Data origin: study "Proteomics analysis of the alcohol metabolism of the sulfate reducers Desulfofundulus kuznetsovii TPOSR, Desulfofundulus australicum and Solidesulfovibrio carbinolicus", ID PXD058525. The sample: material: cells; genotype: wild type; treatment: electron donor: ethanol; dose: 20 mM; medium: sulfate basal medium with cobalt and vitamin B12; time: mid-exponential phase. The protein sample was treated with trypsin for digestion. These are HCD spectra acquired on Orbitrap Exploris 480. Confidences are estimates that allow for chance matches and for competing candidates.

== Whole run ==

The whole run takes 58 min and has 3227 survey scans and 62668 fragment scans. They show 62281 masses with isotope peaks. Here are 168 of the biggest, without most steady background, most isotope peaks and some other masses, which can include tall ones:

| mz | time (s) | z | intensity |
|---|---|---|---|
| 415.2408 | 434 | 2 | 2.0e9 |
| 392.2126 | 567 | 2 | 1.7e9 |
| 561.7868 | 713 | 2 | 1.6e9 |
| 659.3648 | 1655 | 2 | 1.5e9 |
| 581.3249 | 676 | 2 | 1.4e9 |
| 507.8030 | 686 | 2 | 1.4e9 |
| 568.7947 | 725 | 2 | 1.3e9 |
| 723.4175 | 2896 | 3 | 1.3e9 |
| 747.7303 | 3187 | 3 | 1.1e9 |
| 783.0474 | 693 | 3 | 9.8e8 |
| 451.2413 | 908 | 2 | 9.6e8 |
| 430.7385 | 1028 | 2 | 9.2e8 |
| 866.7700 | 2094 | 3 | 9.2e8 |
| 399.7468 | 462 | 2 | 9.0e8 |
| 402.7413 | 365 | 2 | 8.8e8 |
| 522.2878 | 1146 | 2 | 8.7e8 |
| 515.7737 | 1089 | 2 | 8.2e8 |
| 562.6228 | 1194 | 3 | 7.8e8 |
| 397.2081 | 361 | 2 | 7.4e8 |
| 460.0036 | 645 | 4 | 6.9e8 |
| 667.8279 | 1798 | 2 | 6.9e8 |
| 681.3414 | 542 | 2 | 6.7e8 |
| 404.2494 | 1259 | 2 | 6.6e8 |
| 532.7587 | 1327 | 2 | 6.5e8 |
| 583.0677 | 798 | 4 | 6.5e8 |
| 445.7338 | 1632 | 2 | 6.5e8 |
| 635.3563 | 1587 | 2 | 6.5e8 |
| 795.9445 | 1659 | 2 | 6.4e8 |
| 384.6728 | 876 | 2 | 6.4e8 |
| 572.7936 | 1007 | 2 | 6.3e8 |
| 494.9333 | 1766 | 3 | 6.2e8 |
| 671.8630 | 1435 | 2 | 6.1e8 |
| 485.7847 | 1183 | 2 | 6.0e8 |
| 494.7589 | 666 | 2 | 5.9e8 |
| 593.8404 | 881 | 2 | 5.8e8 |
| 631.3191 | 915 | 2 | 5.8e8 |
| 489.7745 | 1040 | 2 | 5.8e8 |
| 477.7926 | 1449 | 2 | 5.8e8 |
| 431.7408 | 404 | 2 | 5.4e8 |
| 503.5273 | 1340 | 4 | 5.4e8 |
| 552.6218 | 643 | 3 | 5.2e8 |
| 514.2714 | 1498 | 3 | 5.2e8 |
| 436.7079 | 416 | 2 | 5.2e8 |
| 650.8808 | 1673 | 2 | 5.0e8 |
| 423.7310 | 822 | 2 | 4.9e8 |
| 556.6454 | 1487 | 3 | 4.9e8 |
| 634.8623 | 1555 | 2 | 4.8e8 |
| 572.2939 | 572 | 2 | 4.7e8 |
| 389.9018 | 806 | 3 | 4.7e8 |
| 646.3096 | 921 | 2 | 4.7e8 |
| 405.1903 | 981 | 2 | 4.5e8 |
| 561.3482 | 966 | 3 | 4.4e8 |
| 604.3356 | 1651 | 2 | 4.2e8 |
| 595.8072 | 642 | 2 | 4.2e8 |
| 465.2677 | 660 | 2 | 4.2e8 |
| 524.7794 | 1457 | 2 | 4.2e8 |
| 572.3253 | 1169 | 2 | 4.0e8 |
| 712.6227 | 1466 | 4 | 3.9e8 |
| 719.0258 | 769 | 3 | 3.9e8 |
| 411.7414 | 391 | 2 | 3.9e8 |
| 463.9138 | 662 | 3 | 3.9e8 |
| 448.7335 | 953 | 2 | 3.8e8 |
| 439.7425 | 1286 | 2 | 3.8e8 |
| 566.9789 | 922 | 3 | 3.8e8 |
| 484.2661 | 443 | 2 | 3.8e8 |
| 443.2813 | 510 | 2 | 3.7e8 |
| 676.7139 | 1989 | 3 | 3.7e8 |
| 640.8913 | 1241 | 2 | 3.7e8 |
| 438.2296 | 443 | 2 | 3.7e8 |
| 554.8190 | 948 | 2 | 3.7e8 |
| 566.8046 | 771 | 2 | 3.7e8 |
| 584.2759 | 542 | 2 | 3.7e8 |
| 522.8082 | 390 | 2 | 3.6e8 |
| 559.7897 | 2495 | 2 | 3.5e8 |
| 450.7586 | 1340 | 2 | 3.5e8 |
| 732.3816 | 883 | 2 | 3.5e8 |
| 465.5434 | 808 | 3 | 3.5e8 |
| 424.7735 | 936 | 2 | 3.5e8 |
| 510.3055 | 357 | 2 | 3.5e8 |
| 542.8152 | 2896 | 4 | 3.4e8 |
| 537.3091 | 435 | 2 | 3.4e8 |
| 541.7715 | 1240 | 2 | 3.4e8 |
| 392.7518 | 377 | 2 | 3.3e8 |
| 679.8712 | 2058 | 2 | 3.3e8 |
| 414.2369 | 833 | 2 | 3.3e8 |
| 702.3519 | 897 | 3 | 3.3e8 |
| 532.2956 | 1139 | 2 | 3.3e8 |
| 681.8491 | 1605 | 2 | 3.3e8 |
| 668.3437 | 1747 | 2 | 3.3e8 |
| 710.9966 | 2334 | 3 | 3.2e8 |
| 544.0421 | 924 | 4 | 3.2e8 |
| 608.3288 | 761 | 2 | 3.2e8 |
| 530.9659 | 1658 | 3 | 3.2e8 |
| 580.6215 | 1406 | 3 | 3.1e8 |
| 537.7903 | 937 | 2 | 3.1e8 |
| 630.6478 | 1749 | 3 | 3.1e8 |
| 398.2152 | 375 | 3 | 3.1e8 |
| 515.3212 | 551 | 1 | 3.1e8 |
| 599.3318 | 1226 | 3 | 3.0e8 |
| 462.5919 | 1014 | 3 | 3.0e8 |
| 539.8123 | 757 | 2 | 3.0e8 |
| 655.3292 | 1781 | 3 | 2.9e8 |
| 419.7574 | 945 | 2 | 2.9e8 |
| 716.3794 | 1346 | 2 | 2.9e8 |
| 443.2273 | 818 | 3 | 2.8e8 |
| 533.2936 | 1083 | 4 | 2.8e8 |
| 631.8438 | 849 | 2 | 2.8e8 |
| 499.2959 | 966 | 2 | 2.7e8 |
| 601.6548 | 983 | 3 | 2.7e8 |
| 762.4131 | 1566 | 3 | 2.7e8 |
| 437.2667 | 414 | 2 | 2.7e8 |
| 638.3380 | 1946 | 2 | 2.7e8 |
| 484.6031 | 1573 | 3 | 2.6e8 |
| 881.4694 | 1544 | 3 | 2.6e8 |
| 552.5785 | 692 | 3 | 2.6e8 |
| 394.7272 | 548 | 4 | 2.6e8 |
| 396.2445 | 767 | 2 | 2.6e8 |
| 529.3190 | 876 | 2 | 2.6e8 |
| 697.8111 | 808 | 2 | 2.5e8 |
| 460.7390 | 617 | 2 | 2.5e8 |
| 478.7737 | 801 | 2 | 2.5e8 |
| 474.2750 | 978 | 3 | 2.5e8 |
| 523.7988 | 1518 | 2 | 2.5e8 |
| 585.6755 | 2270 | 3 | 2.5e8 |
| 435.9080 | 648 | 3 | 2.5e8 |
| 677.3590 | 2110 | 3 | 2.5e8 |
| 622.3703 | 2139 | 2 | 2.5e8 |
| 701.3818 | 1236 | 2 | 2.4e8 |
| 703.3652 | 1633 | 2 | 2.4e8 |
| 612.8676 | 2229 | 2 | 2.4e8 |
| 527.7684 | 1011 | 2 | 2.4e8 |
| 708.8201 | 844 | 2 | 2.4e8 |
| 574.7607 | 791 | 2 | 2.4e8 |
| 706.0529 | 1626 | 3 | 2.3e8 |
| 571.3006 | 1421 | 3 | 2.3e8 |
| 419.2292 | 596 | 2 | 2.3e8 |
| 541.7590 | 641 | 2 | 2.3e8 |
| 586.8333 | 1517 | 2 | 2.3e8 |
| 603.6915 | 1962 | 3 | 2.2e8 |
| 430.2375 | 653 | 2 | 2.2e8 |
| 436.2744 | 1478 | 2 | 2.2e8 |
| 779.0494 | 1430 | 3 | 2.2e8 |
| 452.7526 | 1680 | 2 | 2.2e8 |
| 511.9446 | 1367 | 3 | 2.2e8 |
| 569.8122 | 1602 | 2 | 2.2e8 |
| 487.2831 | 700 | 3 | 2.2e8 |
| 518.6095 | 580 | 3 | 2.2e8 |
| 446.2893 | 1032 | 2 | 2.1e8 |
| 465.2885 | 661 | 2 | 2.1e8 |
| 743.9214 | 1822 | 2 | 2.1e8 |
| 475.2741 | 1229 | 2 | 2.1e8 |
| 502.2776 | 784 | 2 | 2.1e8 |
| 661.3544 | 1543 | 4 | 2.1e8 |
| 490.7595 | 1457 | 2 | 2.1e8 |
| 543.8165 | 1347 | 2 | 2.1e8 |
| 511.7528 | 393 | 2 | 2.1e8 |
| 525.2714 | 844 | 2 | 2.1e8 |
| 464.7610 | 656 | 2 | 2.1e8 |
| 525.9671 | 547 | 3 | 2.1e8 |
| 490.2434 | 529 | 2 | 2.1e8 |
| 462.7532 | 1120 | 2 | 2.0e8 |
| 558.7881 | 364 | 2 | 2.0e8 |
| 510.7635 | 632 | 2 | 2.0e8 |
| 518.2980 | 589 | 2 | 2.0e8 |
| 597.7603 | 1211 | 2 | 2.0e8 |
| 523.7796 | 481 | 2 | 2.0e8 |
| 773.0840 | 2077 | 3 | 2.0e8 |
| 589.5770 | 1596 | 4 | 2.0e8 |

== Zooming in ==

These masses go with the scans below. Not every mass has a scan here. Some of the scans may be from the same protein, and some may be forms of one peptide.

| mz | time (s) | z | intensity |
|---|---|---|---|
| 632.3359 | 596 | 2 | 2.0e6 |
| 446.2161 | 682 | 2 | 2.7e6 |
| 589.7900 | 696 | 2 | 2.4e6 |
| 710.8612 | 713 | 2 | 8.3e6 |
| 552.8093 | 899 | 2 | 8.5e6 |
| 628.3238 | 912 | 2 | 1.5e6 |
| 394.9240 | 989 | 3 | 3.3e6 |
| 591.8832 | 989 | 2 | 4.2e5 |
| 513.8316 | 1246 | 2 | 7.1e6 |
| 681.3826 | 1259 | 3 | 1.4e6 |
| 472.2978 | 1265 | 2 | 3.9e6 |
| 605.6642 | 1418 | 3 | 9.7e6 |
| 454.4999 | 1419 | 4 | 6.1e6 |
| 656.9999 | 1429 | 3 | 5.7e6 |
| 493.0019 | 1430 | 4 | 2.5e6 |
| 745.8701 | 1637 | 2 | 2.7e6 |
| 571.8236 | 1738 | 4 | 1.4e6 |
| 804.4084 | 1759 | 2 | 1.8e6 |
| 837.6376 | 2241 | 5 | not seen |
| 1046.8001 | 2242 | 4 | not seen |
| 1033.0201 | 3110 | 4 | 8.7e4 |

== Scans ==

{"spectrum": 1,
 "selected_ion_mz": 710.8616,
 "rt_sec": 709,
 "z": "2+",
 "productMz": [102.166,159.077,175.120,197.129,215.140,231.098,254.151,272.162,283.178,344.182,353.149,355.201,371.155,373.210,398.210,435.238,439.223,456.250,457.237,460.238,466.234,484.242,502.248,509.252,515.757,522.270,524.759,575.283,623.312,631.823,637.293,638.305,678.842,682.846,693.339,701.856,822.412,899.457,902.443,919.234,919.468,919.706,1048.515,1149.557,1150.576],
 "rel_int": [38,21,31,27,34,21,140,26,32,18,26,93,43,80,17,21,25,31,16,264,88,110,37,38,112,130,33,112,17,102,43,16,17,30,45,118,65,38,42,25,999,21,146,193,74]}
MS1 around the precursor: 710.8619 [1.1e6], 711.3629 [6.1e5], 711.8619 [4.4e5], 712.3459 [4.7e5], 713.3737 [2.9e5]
Plausible peptides:
  GTLTEPGKDSPYR | 99%
Matched peaks: 159.077: b2 | 175.120: y1 | 197.129: internal TL-H2O | 215.140: internal TL | 231.098: internal TE | 254.151: b3-H2O | 272.162: b3 | 283.178: internal PGK | 344.182: internal LTE | 355.201: b4-H2O | 373.210: b4 | 435.238: y3 | 460.238: y8^2 | 484.242: b5-H2O | 502.248: b5 | 515.757: y9-H2O^2 | 522.270: y4 | 524.759: y9^2 | 575.283: y10^2 | 623.312: y11-NH3^2 | 631.823: y11^2 | 637.293: y5 | 701.856: p-H2O^2 | 822.412: y7 | 899.457: b9 | 902.443: y8-NH3 | 919.468: y8 | 1048.515: y9 | 1149.557: y10

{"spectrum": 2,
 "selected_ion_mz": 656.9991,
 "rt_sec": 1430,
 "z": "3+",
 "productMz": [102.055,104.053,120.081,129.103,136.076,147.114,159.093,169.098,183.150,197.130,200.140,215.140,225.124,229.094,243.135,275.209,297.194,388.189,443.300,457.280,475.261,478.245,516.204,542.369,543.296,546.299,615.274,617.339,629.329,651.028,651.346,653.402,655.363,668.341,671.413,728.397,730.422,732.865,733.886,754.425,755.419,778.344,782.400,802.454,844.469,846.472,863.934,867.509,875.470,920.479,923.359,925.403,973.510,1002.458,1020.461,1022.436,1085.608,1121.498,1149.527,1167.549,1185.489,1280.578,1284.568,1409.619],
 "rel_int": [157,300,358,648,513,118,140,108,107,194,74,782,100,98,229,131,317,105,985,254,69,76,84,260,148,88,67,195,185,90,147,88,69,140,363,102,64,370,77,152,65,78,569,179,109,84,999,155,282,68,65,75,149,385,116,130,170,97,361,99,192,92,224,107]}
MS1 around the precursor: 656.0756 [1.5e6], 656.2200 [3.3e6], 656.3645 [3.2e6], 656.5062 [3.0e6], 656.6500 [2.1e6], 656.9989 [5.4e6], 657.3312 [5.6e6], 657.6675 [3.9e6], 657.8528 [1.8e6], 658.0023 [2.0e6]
Plausible peptides:
  ELYVERDDFMEVPAKK | 99%
Matched peaks: 102.055: a1 | 104.053: imm(M) | 120.081: imm(F) | 129.103: y1-H2O | 136.076: imm(Y) | 147.114: y1 | 169.098: internal PA | 197.130: internal VP | 200.140: internal AK | 215.140: a2 | 225.124: b2-H2O | 243.135: b2 | 275.209: y2 | 297.194: internal PAK | 388.189: b3-H2O | 443.300: y4 | 475.261: y8^2 | 516.204: internal ERDD | 542.369: y5 | 653.402: y6-H2O | 668.341: y11^2 | 671.413: y6 | 732.865: y12^2 | 782.400: y13^2 | 802.454: y7 | 863.934: y14^2 | 920.479: y15^2 | 1002.458: b8-H2O | 1020.461: b8 | 1149.527: b9-H2O | 1167.549: b9 | 1280.578: b10-H2O | 1409.619: b11-H2O
Looks chimeric with: NNPIFVGDPGVGK [z=2] - 229.094: b2 | 457.280: y5 | 629.329: y7 | 728.397: y8 | 875.470: y9 | 1085.608: y11

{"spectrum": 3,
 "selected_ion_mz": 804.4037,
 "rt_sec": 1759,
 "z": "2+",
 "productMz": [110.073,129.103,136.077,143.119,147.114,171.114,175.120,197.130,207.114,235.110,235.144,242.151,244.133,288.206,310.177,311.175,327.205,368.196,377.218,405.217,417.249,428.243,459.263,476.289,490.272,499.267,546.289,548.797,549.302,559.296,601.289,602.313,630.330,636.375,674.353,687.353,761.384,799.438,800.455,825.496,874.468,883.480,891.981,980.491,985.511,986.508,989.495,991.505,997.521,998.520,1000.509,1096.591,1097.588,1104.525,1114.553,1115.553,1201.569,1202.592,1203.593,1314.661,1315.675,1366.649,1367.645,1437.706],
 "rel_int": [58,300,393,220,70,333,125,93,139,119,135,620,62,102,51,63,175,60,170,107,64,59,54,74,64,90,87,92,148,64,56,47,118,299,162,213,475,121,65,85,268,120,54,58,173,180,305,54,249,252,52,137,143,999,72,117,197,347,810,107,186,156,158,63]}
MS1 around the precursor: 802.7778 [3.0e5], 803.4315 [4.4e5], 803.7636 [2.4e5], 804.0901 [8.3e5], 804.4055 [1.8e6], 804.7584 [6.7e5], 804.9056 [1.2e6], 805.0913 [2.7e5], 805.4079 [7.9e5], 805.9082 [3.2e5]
Plausible peptides:
  GLAYVDDLSQEEIR | 99%
Matched peaks: 136.077: imm(Y) | 143.119: a2 | 171.114: b2 | 175.120: y1 | 207.114: internal AY-CO | 235.110: internal AY | 242.151: b3 | 288.206: y2 | 377.218: a4 | 405.217: b4 | 417.249: y3 | 546.289: y4 | 674.353: y5 | 761.384: y6 | 874.468: y7 | 989.495: y8 | 1104.525: y9 | 1203.593: y10 | 1366.649: y11 | 1367.645: y11+i | 1437.706: y12

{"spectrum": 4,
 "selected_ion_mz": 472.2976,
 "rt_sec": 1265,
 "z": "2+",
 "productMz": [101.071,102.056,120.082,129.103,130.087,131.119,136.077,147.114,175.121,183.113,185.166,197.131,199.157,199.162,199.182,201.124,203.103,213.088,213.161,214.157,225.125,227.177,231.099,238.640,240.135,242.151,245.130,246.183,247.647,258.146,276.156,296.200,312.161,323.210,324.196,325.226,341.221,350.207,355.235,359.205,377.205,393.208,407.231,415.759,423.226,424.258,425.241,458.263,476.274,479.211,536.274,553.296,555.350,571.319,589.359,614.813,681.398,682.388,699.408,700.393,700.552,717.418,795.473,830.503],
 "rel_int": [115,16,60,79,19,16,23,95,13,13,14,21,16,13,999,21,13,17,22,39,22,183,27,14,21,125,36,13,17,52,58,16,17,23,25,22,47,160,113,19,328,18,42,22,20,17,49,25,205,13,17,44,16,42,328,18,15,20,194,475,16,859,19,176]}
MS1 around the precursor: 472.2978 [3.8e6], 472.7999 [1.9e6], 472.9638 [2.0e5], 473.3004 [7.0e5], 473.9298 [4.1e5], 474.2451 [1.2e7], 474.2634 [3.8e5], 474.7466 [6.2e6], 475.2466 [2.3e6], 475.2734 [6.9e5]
Plausible peptides:
  LIQLVTEK | 99%
Matched peaks: 101.071: imm(Q) | 102.056: imm(E) | 129.103: y1-H2O | 130.087: y1-NH3 | 147.114: y1 | 183.113: internal VT-H2O | 185.166: internal LV-CO | 199.182: a2 | 201.124: internal VT | 203.103: internal TE-CO | 213.088: internal TE-H2O | 213.161: internal LV | 214.157: internal IQ-CO | 227.177: b2 | 231.099: internal TE | 238.640: y4^2 | 242.151: internal IQ | 258.146: y2-H2O | 276.156: y2 | 341.221: internal QLV | 350.207: y6-H2O^2 | 355.235: b3 | 377.205: y3 | 415.759: y7^2 | 458.263: y4-H2O | 476.274: y4 | 589.359: y5 | 699.408: y6-H2O | 700.393: y6-NH3 | 717.418: y6 | 830.503: y7

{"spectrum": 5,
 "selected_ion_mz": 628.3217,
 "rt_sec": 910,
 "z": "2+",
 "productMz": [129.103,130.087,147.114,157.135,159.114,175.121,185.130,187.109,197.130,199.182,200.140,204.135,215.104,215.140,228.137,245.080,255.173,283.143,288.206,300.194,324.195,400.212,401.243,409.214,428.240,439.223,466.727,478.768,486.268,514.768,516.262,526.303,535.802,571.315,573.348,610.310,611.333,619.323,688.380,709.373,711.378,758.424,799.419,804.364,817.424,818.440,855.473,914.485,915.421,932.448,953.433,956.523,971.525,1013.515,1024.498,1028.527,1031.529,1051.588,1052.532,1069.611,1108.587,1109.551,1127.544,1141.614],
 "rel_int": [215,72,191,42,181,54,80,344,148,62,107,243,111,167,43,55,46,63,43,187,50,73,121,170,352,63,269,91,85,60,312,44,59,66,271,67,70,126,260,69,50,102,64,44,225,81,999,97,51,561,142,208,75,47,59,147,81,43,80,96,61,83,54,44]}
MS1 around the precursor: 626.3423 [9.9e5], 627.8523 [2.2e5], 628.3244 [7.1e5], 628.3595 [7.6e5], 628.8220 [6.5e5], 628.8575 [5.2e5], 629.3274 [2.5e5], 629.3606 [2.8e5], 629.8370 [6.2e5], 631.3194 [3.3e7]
Plausible peptides:
  (pyro)-QIVDEDNRVGK | 99%
Matched peaks: 129.103: y1-H2O | 130.087: y1-NH3 | 147.114: y1 | 187.109: y2-NH3 | 197.130: a2 | 204.135: y2 | 215.104: internal VD | 245.080: internal DE | 324.195: b3 | 400.212: y7-H2O^2 | 409.214: y7^2 | 439.223: b4 | 466.727: y8^2 | 516.262: y9^2 | 573.348: y5 | 619.323: p-H2O^2 | 688.380: y6 | 799.419: y7-H2O | 817.424: y7 | 915.421: y8-NH3 | 932.448: y8 | 953.433: b8 | 1013.515: y9-H2O | 1031.529: y9
Looks chimeric with: SVLTPGQAAGGAVK [z=2] - 300.194: b3 | 401.243: b4 | 758.424: y9 | 855.473: y10 | 956.523: y11 | 1069.611: y12

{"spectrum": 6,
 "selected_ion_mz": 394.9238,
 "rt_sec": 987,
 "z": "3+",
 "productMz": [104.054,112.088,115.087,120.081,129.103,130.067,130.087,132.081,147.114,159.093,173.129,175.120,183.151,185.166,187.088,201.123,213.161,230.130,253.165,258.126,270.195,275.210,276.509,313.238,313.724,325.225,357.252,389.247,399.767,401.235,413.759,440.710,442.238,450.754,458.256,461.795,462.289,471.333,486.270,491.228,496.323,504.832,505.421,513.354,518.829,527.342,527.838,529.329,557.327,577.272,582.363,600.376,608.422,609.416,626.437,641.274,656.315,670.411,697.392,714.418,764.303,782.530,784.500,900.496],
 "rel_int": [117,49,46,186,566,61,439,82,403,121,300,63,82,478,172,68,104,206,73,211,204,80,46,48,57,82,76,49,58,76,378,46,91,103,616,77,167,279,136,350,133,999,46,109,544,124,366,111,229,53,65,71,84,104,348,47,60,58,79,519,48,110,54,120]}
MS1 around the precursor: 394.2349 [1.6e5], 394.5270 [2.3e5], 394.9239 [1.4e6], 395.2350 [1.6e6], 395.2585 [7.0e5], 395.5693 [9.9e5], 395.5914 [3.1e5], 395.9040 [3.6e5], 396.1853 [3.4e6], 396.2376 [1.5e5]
Plausible peptides:
  RLMGVLRPLK | 99%
Matched peaks: 104.054: imm(M) | 112.088: imm(R-NH3) | 129.103: y1-H2O | 130.087: y1-NH3 | 147.114: y1 | 201.123: b3^2 | 253.165: b2-NH3 | 270.195: b2 | 313.724: y5^2 | 357.252: y3 | 389.247: p-NH3^3 | 401.235: b3 | 413.759: b7^2 | 458.256: b4 | 462.289: b8^2 | 496.323: y4-NH3 | 513.354: y4 | 518.829: b9^2 | 529.329: a5 | 557.327: b5 | 609.416: y5-NH3 | 626.437: y5 | 670.411: b6 | 782.530: y7
Looks chimeric with: VIAWNEPVKK [z=3] - 213.161: b2 | 275.210: y2 | 471.333: y4 | 600.376: y5 | 714.418: y6 | 900.496: y7

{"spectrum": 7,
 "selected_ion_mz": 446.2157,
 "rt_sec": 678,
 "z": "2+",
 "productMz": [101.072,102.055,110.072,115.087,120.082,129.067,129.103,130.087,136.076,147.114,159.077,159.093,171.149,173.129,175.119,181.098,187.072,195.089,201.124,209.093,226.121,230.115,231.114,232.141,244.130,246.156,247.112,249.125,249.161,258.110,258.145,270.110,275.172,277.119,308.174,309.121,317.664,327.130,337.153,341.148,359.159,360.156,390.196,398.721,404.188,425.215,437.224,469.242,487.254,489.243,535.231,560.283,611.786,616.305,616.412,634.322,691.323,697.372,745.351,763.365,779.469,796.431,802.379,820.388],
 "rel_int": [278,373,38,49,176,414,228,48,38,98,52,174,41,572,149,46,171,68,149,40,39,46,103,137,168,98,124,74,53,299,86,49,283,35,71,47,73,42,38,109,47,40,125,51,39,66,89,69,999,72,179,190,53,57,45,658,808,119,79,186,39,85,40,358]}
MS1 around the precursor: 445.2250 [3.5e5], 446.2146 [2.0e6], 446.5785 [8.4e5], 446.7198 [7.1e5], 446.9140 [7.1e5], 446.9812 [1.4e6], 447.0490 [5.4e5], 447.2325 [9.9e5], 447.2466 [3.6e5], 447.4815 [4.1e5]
Plausible peptides:
  AGEFPDGAK | 99%
Matched peaks: 101.072: a2 | 102.055: imm(E) | 120.082: imm(F) | 129.067: b2 | 129.103: y1-H2O | 130.087: y1-NH3 | 147.114: y1 | 159.077: internal GE-CO | 187.072: internal GE | 201.124: y2-NH3 | 230.115: a3 | 244.130: y5^2 | 249.125: internal EF-CO | 258.110: b3 | 258.145: y3-NH3 | 270.110: internal PDG | 275.172: y3 | 277.119: internal EF | 317.664: y6^2 | 341.148: internal PDGA | 360.156: internal FPD | 390.196: y4 | 469.242: y5-H2O | 487.254: y5 | 616.305: y6-H2O | 634.322: y6 | 745.351: y7-H2O | 763.365: y7 | 802.379: y8-H2O | 820.388: y8

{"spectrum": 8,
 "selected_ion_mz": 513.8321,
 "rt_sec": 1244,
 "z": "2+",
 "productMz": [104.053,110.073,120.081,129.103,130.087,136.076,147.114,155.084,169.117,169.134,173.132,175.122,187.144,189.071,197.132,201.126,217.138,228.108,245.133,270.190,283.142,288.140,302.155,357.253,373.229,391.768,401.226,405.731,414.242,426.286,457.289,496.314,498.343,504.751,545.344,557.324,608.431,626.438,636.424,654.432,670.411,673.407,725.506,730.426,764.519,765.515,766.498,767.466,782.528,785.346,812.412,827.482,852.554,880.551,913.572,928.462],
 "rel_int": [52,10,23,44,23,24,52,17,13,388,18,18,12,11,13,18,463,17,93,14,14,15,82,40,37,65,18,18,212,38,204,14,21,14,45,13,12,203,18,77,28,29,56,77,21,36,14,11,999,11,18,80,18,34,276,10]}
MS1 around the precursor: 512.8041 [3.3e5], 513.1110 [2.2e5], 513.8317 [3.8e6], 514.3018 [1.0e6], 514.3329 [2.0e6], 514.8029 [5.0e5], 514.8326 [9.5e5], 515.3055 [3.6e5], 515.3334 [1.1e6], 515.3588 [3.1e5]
Against scan 6, the neutral mass is about 156.10 Da lighter. Recurring here: that scan's y1, y3, y5 and y7. Moved by the same mass: that scan's b3 to 245.133 (b2 here), b4 to 302.155 (b3 here), b5 to 401.226 (b4 here).
Plausible peptides:
  LMGVLRPLK | 99%
Matched peaks: 104.053: imm(M) | 129.103: y1-H2O | 130.087: y1-NH3 | 147.114: y1 | 189.071: internal MG | 217.138: a2 | 245.133: b2 | 288.140: internal MGV | 302.155: b3 | 357.253: y3 | 373.229: a4 | 391.768: y7^2 | 401.226: b4 | 426.286: internal GVLR | 457.289: y8^2 | 626.438: y5 | 670.411: b6 | 725.506: y6 | 767.466: b7 | 782.528: y7 | 852.554: a8 | 880.551: b8 | 913.572: y8

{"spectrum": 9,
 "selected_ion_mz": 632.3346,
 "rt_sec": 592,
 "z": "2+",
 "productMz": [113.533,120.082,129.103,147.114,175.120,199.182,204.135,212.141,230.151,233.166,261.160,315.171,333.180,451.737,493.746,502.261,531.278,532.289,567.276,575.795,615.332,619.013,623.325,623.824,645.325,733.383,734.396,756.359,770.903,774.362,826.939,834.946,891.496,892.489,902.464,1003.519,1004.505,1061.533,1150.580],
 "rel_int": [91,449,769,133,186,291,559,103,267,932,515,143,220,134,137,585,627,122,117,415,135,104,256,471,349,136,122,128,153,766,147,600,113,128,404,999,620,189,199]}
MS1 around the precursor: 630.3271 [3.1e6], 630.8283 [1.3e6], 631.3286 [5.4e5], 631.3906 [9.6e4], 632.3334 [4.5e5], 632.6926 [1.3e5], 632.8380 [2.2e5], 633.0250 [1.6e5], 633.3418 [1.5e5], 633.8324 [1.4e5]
Plausible peptides:
  LFTKENPTEGK | 99%
Matched peaks: 120.082: imm(F) | 129.103: y1-H2O | 147.114: y1 | 204.135: y2 | 212.141: internal TK-H2O | 230.151: internal TK | 233.166: a2 | 261.160: b2 | 315.171: y3-H2O | 333.180: y3 | 451.737: y8^2 | 493.746: y9-NH3^2 | 502.261: y9^2 | 531.278: y5 | 567.276: y10-NH3^2 | 575.795: y10^2 | 623.325: p-H2O^2 | 623.824: p-NH3^2 | 645.325: y6 | 733.383: b6 | 756.359: y7-H2O | 774.362: y7 | 902.464: y8 | 1003.519: y9 | 1150.580: y10

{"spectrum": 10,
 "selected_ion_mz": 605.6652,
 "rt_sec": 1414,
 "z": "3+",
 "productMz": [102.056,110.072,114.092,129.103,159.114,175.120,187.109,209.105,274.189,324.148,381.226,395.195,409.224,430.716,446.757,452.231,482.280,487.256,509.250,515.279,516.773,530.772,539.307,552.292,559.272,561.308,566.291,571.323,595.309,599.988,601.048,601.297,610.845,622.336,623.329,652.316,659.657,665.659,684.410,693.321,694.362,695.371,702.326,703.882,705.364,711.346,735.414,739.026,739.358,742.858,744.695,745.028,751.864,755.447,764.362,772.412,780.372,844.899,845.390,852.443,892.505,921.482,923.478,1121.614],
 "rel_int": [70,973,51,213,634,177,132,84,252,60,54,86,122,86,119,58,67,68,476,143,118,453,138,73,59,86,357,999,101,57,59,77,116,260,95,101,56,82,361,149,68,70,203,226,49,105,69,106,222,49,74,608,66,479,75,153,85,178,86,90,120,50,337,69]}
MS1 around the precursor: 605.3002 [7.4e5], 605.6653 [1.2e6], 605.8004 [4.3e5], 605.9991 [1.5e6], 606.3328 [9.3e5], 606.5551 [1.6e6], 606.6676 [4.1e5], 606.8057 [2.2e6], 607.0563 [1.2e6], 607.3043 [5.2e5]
Plausible peptides:
  GTIHWVSAAHALPAEVR | 99%
Matched peaks: 102.056: imm(E) | 110.072: imm(H) | 159.114: internal VS-CO | 175.120: y1 | 187.109: internal VS | 209.105: internal AH | 274.189: y2 | 324.148: internal HW | 381.226: a4 | 409.224: b4 | 446.757: y8^2 | 482.280: y9^2 | 515.279: y14^3 | 530.772: b10^2 | 561.308: y11^2 | 566.291: b11^2 | 571.323: y5 | 595.309: b5 | 599.988: p-NH3^3 | 610.845: y12^2 | 684.410: y6 | 695.371: y13-NH3^2 | 703.882: y13^2 | 755.447: y7 | 772.412: y14^2 | 852.443: b8 | 892.505: y8 | 923.478: b9 | 1121.614: y11
Looks chimeric with: ATTKSDRPTGDDGTVGELLGYNR [z=4] - 452.231: y3 | 509.250: y4 | 622.336: y5 | 921.482: y8

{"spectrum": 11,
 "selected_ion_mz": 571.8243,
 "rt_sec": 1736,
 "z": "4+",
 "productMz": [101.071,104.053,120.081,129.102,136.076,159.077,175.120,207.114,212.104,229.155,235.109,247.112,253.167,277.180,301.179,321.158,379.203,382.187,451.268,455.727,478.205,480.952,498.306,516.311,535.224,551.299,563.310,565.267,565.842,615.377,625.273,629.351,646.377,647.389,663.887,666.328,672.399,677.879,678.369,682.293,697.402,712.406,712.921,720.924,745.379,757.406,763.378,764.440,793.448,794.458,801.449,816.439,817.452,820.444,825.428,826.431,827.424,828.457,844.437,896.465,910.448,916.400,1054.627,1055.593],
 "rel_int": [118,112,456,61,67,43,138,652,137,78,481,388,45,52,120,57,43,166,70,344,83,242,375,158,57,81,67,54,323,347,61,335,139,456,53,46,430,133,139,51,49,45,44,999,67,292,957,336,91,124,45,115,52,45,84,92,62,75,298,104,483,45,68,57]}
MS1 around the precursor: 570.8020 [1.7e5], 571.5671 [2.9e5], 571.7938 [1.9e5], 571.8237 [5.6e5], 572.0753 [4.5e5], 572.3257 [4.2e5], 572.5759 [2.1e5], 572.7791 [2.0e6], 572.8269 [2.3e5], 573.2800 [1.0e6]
Plausible peptides:
  LRIDMQSPNVVLRDPVIYR | 99%
Matched peaks: 101.071: imm(Q) | 104.053: imm(M) | 136.076: imm(Y) | 175.120: y1 | 212.104: internal PN | 253.167: b2-NH3 | 321.158: y2-NH3 | 379.203: b6^2 | 451.268: y3 | 480.952: y12^3 | 498.306: b4 | 516.311: y8^2 | 565.842: y9^2 | 615.377: y10^2 | 629.351: b5 | 647.389: y5 | 663.887: y11-NH3^2 | 672.399: y11^2 | 712.406: y12-NH3^2 | 720.924: y12^2 | 745.379: y6-NH3 | 757.406: b6 | 764.440: y13^2 | 816.439: a7 | 826.431: b7-H2O | 827.424: b7-NH3 | 828.457: y14^2 | 844.437: b7 | 1055.593: b18^2
Looks chimeric with: SFFPDHQGPL [z=2] - 229.155: y2 | 235.109: b2 | 551.299: y5 | 666.328: y6 | 763.378: y7 | 910.448: y8 | 916.400: b8

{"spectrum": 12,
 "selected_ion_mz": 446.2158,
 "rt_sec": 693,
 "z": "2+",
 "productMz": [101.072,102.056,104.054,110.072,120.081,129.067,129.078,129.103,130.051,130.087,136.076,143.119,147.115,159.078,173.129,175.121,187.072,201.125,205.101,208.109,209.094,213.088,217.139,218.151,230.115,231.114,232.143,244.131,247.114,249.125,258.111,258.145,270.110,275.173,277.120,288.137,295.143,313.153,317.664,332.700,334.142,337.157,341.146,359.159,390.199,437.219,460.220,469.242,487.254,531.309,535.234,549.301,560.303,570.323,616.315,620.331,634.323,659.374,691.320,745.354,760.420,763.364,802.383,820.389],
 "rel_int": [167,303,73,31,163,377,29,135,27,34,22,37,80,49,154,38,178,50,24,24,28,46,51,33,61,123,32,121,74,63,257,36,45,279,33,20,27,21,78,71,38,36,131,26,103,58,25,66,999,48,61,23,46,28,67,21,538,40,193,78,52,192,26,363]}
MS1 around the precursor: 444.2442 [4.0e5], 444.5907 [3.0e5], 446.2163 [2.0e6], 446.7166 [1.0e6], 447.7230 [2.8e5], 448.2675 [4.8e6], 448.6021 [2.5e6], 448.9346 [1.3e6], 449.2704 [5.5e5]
Same precursor as scan 7 and at about the same time. Shared peaks include scan 7's y3, y4, y5, y5^2, y6, y6^2, y7 and y8.
Plausible peptides:
  AGEFPDGAK | 99%
Matched peaks: 101.072: a2 | 102.056: imm(E) | 120.081: imm(F) | 129.067: b2 | 129.103: y1-H2O | 130.087: y1-NH3 | 147.115: y1 | 159.078: internal GE-CO | 187.072: internal GE | 201.125: y2-NH3 | 213.088: internal PD | 218.151: y2 | 230.115: a3 | 244.131: y5^2 | 249.125: internal EF-CO | 258.111: b3 | 258.145: y3-NH3 | 270.110: internal PDG | 275.173: y3 | 277.120: internal EF | 317.664: y6^2 | 334.142: internal GEF | 341.146: internal PDGA | 390.199: y4 | 469.242: y5-H2O | 487.254: y5 | 616.315: y6-H2O | 634.323: y6 | 745.354: y7-H2O | 763.364: y7 | 802.383: y8-H2O | 820.389: y8

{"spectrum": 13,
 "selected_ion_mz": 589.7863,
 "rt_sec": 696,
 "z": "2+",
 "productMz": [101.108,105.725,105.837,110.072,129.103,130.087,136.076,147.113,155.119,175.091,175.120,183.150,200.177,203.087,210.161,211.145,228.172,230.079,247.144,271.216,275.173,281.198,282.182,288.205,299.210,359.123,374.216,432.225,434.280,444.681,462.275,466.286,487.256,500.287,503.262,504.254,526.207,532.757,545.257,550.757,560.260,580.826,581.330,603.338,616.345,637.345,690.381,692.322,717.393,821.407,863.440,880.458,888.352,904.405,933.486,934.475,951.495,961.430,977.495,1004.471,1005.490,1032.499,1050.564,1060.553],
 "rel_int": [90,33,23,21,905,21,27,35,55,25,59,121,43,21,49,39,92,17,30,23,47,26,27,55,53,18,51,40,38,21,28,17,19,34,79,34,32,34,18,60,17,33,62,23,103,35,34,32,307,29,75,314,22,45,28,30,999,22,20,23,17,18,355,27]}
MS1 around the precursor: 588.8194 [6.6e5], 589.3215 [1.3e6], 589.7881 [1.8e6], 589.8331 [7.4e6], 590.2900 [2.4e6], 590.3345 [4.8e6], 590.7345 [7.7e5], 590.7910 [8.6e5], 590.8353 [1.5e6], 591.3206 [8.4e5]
Against scan 12, this peptide measures about 287.14 Da heavier. Recurring here: scan 12's y1, y3 and y5. Shifted by that mass: that scan's b3 to 545.257 (b5 here).
Plausible peptides:
  MRAGEFPDGAK | 90%
Matched peaks: 101.108: imm(K) | 129.103: y1-H2O | 130.087: y1-NH3 | 147.113: y1 | 275.173: y3 | 487.256: y5 | 545.257: b5 | 692.322: b6 | 904.405: b8 | 961.430: b9
Looks chimeric with: KVAYTIEQAR [z=2] - 175.120: y1 | 228.172: b2 | 299.210: b3 | 374.216: y3 | 462.275: b4 | 503.262: y4 | 616.345: y5 | 717.393: y6 | 880.458: y7 | 951.495: y8 | 1050.564: y9

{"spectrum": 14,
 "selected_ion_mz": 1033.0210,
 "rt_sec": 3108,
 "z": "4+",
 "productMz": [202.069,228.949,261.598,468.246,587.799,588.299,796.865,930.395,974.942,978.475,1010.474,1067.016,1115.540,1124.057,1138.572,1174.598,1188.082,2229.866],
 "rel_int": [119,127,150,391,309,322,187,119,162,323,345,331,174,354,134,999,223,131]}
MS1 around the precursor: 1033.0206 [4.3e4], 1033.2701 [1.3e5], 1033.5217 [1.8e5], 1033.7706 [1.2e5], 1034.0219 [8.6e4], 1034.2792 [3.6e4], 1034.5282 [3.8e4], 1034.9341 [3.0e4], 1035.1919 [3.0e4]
Plausible peptides:
  GDFMDHLNPHSLEVIENALIEPALADIPVGENVQFER | 60%
  none of these | 40%
Matched peaks: 468.246: internal PALAD | 587.799: y10^2 | 588.299: y10^2+i | 796.865: b14^2 | 930.395: b8 | 974.942: b17^2 | 978.475: y8 | 1010.474: b18^2 | 1067.016: b19^2 | 1174.598: y10 | 1188.082: b21^2

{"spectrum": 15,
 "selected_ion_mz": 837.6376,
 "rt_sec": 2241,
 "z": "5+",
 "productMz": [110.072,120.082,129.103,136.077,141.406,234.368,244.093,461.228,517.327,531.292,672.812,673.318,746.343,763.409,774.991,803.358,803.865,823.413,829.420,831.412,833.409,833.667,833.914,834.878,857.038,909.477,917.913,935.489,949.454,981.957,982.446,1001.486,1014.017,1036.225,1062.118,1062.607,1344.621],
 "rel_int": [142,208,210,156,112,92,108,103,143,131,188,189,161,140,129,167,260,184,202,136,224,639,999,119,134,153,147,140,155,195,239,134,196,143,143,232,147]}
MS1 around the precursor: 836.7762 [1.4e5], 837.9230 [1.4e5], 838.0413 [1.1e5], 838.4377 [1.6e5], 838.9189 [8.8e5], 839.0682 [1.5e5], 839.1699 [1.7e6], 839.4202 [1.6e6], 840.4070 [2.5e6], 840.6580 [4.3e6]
Plausible peptides:
  LMGVLRPLKLVITNYPEGQVEDINFPYHPEDTAMGAR | 60%
  none of these | 40%
Matched peaks: 110.072: imm(H) | 120.082: imm(F) | 136.077: imm(Y) | 672.812: y12^2 | 673.318: y12^2+i | 746.343: y13^2 | 774.991: b14^2 | 803.358: y14^2 | 803.865: y14^2+i | 981.957: y17^2 | 1062.118: b19^2 | 1344.621: y12

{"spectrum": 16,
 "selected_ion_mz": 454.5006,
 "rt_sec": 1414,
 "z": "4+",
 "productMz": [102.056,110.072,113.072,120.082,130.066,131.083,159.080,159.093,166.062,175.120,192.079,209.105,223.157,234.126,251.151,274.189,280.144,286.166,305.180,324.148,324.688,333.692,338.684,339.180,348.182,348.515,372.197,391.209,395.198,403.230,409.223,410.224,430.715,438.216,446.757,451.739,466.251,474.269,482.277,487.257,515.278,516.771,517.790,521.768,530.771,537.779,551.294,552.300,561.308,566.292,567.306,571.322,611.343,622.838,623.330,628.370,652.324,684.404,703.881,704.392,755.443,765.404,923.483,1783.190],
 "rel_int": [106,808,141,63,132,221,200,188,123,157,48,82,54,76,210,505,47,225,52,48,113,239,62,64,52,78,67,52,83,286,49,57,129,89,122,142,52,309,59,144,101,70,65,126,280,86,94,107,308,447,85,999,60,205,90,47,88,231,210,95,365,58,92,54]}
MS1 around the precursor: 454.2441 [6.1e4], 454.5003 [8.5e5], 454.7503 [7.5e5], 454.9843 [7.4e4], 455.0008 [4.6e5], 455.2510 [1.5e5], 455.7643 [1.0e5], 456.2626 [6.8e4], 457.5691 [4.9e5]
Same neutral mass as scan 10, in a different charge state and at about the same time. Recurring here: scan 10's y5, y6, y7, y8^2, y9^2, y11^2, y13^2 and y14^3.
Plausible peptides:
  GTIHWVSAAHALPAEVR | 99%
Matched peaks: 102.056: imm(E) | 110.072: imm(H) | 131.083: a2 | 159.093: imm(W) | 175.120: y1 | 209.105: internal AH | 223.157: internal IH-CO | 251.151: internal IH | 274.189: y2 | 280.144: internal AAH | 286.166: y5^2 | 324.148: internal HW | 338.684: b6-H2O^2 | 391.209: b7^2 | 403.230: y3 | 409.223: b4 | 446.757: y8^2 | 474.269: y4 | 482.277: y9^2 | 515.278: y14^3 | 517.790: y10^2 | 521.768: b10-H2O^2 | 530.771: b10^2 | 552.300: y11-H2O^2 | 561.308: y11^2 | 566.292: b11^2 | 571.322: y5 | 622.838: b12^2 | 684.404: y6 | 703.881: y13^2 | 755.443: y7 | 923.483: b9

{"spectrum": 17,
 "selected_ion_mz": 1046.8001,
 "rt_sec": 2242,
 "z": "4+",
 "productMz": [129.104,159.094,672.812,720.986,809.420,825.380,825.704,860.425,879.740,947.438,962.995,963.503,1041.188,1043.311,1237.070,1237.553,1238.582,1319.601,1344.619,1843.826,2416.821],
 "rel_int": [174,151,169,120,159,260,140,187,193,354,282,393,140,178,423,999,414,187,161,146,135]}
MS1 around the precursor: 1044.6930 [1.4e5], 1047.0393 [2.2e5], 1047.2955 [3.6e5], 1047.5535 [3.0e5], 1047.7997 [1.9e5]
Plausible peptides:
  LMGVLRPLKLVITNYPEGQVEDINFPYHPEDTAMGAR | 60%
  none of these | 40%
Matched peaks: 672.812: y12^2 | 947.438: y9 | 1237.070: y22^2 | 1344.619: y12

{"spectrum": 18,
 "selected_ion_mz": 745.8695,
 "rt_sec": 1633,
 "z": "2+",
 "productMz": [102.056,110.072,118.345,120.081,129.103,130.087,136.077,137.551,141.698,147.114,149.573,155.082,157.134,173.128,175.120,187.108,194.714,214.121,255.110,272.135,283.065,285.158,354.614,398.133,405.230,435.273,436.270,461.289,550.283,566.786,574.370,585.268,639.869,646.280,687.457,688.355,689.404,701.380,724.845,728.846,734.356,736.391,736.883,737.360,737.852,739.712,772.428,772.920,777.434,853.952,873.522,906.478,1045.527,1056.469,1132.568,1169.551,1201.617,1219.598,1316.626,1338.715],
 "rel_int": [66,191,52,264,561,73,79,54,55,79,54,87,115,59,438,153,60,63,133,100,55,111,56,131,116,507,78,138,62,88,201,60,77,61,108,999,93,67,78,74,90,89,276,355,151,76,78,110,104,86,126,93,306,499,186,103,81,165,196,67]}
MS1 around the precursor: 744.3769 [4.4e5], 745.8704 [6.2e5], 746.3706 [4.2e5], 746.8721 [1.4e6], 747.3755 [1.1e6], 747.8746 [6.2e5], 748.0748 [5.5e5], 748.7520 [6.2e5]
Plausible peptides:
  DRSPEENLDLFR | 99%
Matched peaks: 102.056: imm(E) | 120.081: imm(F) | 175.120: y1 | 255.110: b2-NH3 | 272.135: b2 | 435.273: y3 | 566.786: y9^2 | 585.268: b5 | 688.355: y11^2 | 737.360: p-NH3^2 | 777.434: y6 | 906.478: y7 | 1056.469: b9 | 1132.568: y9 | 1169.551: b10 | 1219.598: y10 | 1316.626: b11

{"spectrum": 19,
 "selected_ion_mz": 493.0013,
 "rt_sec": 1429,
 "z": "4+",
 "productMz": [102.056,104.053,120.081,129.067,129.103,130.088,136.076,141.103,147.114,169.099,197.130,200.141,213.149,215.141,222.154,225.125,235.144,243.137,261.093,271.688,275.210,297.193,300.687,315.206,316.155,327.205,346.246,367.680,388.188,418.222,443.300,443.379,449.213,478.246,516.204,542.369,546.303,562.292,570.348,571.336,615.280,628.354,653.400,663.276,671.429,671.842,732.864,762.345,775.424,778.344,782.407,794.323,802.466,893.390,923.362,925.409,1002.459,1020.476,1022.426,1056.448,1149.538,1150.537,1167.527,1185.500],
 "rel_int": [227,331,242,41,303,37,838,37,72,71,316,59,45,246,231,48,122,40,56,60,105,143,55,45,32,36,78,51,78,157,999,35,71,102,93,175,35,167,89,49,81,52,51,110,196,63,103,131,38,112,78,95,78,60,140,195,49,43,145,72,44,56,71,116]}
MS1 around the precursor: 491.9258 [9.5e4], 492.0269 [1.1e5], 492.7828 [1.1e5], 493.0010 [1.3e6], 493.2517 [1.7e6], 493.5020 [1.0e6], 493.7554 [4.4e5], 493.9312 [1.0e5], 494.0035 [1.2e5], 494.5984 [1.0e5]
The same neutral mass as scan 2, in a different charge state and at about the same time. Shared peaks include that scan's b8, b9, y1, y2, y4, y5, y12^2 and y13^2.
Plausible peptides:
  ELYVERDDFMEVPAKK | 99%
Matched peaks: 102.056: a1 | 104.053: imm(M) | 120.081: imm(F) | 129.103: y1-H2O | 130.088: y1-NH3 | 136.076: imm(Y) | 141.103: internal PA-CO | 147.114: y1 | 169.099: internal PA | 197.130: internal VP | 200.141: internal AK | 215.141: a2 | 222.154: y4^2 | 225.125: b2-H2O | 243.137: b2 | 261.093: internal ME | 271.688: y5^2 | 275.210: y2 | 297.193: internal PAK | 327.205: y6-H2O^2 | 346.246: y3 | 388.188: b3-H2O | 443.300: y4 | 516.204: internal ERDD | 542.369: y5 | 653.400: y6-H2O | 732.864: y12^2 | 782.407: y13^2 | 1002.459: b8-H2O | 1020.476: b8 | 1149.538: b9-H2O | 1150.537: b9-H2O+i | 1167.527: b9

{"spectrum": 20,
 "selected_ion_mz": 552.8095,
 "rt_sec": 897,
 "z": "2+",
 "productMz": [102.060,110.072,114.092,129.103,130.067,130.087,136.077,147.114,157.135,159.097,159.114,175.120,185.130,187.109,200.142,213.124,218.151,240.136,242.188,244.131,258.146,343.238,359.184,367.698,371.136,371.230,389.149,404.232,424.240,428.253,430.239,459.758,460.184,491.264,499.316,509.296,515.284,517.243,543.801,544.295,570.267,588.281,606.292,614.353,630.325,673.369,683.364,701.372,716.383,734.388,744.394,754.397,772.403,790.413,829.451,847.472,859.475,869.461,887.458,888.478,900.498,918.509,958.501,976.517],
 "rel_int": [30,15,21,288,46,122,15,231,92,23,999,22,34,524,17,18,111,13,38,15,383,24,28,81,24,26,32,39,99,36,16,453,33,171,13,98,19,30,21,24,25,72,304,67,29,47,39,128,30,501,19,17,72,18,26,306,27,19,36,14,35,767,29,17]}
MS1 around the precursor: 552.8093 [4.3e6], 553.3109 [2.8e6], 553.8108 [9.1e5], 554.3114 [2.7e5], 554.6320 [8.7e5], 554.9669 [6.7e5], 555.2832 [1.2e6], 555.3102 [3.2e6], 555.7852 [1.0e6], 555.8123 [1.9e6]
Plausible peptides:
  SVALKDSWAK | 99%
Matched peaks: 129.103: y1-H2O | 130.087: y1-NH3 | 147.114: y1 | 157.135: internal AL-CO | 159.114: a2 | 185.130: internal AL | 187.109: b2 | 200.142: y2-H2O | 218.151: y2 | 240.136: b3-H2O | 242.188: internal LK | 244.131: internal KD | 258.146: b3 | 343.238: a4 | 359.184: y6-NH3^2 | 367.698: y6^2 | 371.136: internal DSW-H2O | 371.230: b4 | 389.149: internal DSW | 404.232: y3 | 424.240: y7^2 | 428.253: internal ALKD | 459.758: y8^2 | 460.184: internal DSWA | 491.264: y4 | 509.296: y9^2 | 517.243: internal KDSW | 543.801: p-H2O^2 | 544.295: p-NH3^2 | 588.281: y5-H2O | 606.292: y5 | 614.353: b6 | 716.383: y6-H2O | 734.388: y6 | 847.472: y7 | 869.461: b8-H2O | 900.498: y8-H2O | 918.509: y8 | 958.501: b9

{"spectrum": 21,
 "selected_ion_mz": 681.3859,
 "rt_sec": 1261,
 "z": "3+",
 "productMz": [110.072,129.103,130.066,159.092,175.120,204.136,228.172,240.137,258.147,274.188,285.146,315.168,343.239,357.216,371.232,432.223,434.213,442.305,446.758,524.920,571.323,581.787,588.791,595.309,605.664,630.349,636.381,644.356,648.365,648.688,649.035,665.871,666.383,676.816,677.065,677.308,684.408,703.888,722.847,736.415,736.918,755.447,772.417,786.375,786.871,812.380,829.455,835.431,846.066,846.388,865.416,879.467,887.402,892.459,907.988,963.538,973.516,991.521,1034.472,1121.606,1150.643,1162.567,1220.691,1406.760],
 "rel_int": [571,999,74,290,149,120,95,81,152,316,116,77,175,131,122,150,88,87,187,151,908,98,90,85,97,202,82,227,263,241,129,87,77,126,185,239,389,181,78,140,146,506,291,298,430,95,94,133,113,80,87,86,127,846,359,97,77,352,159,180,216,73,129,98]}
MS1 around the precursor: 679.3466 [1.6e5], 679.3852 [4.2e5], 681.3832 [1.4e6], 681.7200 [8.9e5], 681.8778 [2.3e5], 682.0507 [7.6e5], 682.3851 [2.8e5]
Relative to scan 10, this peptide measures about 227.16 Da heavier. The peaks in common include that scan's y2, y5, y6, y7, y8^2, y11, y13^2 and y14^2. Shifted by that mass, divided by the ion's charge: scan 10's b4 to 636.381 (b6 here), b9 to 1150.643 (b11 here), b10^2 to 644.356 (b12^2 here).
Plausible peptides:
  VKGTIHWVSAAHALPAEVR | 99%
Matched peaks: 110.072: imm(H) | 159.092: imm(W) | 175.120: y1 | 228.172: b2 | 240.137: internal VSA-H2O | 258.147: internal VSA | 274.188: y2 | 446.758: y8^2 | 571.323: y5 | 605.664: y17^3 | 636.381: b6 | 644.356: b12^2 | 648.365: y18^3 | 684.408: y6 | 703.888: y13^2 | 736.415: b14^2 | 736.918: b14^2+i | 755.447: y7 | 772.417: y14^2 | 879.467: y16^2 | 907.988: y17^2 | 963.538: y9 | 1121.606: y11 | 1150.643: b11 | 1220.691: y12 | 1406.760: y13

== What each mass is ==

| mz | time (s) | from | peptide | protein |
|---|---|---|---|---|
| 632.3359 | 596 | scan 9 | LFTKENPTEGK | glnS |
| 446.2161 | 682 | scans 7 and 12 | AGEFPDGAK | glnS |
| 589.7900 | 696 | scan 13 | MRAGEFPDGAK | glnS |
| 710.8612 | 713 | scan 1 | GTLTEPGKDSPYR | glnS |
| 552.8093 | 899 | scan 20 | SVALKDSWAK | glnS |
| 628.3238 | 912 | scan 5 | (pyro)-QIVDEDNRVGK | glnS |
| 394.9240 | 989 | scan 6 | RLMGVLRPLK | glnS |
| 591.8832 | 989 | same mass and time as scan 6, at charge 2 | RLMGVLRPLK | glnS |
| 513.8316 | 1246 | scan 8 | LMGVLRPLK | glnS |
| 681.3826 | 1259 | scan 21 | VKGTIHWVSAAHALPAEVR | glnS |
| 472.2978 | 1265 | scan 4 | LIQLVTEK | glnS |
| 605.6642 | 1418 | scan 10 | GTIHWVSAAHALPAEVR | glnS |
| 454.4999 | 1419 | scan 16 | GTIHWVSAAHALPAEVR | glnS |
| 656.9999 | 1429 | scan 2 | ELYVERDDFMEVPAKK | glnS |
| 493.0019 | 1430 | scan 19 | ELYVERDDFMEVPAKK | glnS |
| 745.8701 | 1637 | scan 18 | DRSPEENLDLFR | glnS |
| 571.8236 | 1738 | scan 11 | LRIDMQSPNVVLRDPVIYR | glnS |
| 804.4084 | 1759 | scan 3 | GLAYVDDLSQEEIR | glnS |
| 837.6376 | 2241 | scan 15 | LMGVLRPLKLVITNYPEGQVEDINFPYHPEDTAMGAR (uncertain) | glnS, if the peptide is right |
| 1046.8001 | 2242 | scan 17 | LMGVLRPLKLVITNYPEGQVEDINFPYHPEDTAMGAR (uncertain) | glnS, if the peptide is right |
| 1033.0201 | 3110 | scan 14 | GDFMDHLNPHSLEVIENALIEPALADIPVGENVQFER (uncertain) | glnS, if the peptide is right |

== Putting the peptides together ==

- Scans 1, 2, 3, 4, 5, 6, 7, 8, 9, 10, 11, 12, 13, 16, 18, 19, 20 and 21: 15 peptides of Glutamine--tRNA ligase (glnS, A0A4P6I5M8, Solidesulfovibrio carbinolicus). These scans cover residues 23-33, 128-141, 145-169, 171-181, 185-203, 284-291, 352-361, 396-411, 465-483, 488-498 and 555-564 of its 567 residues. Scans 14, 15 and 17 may belong here too.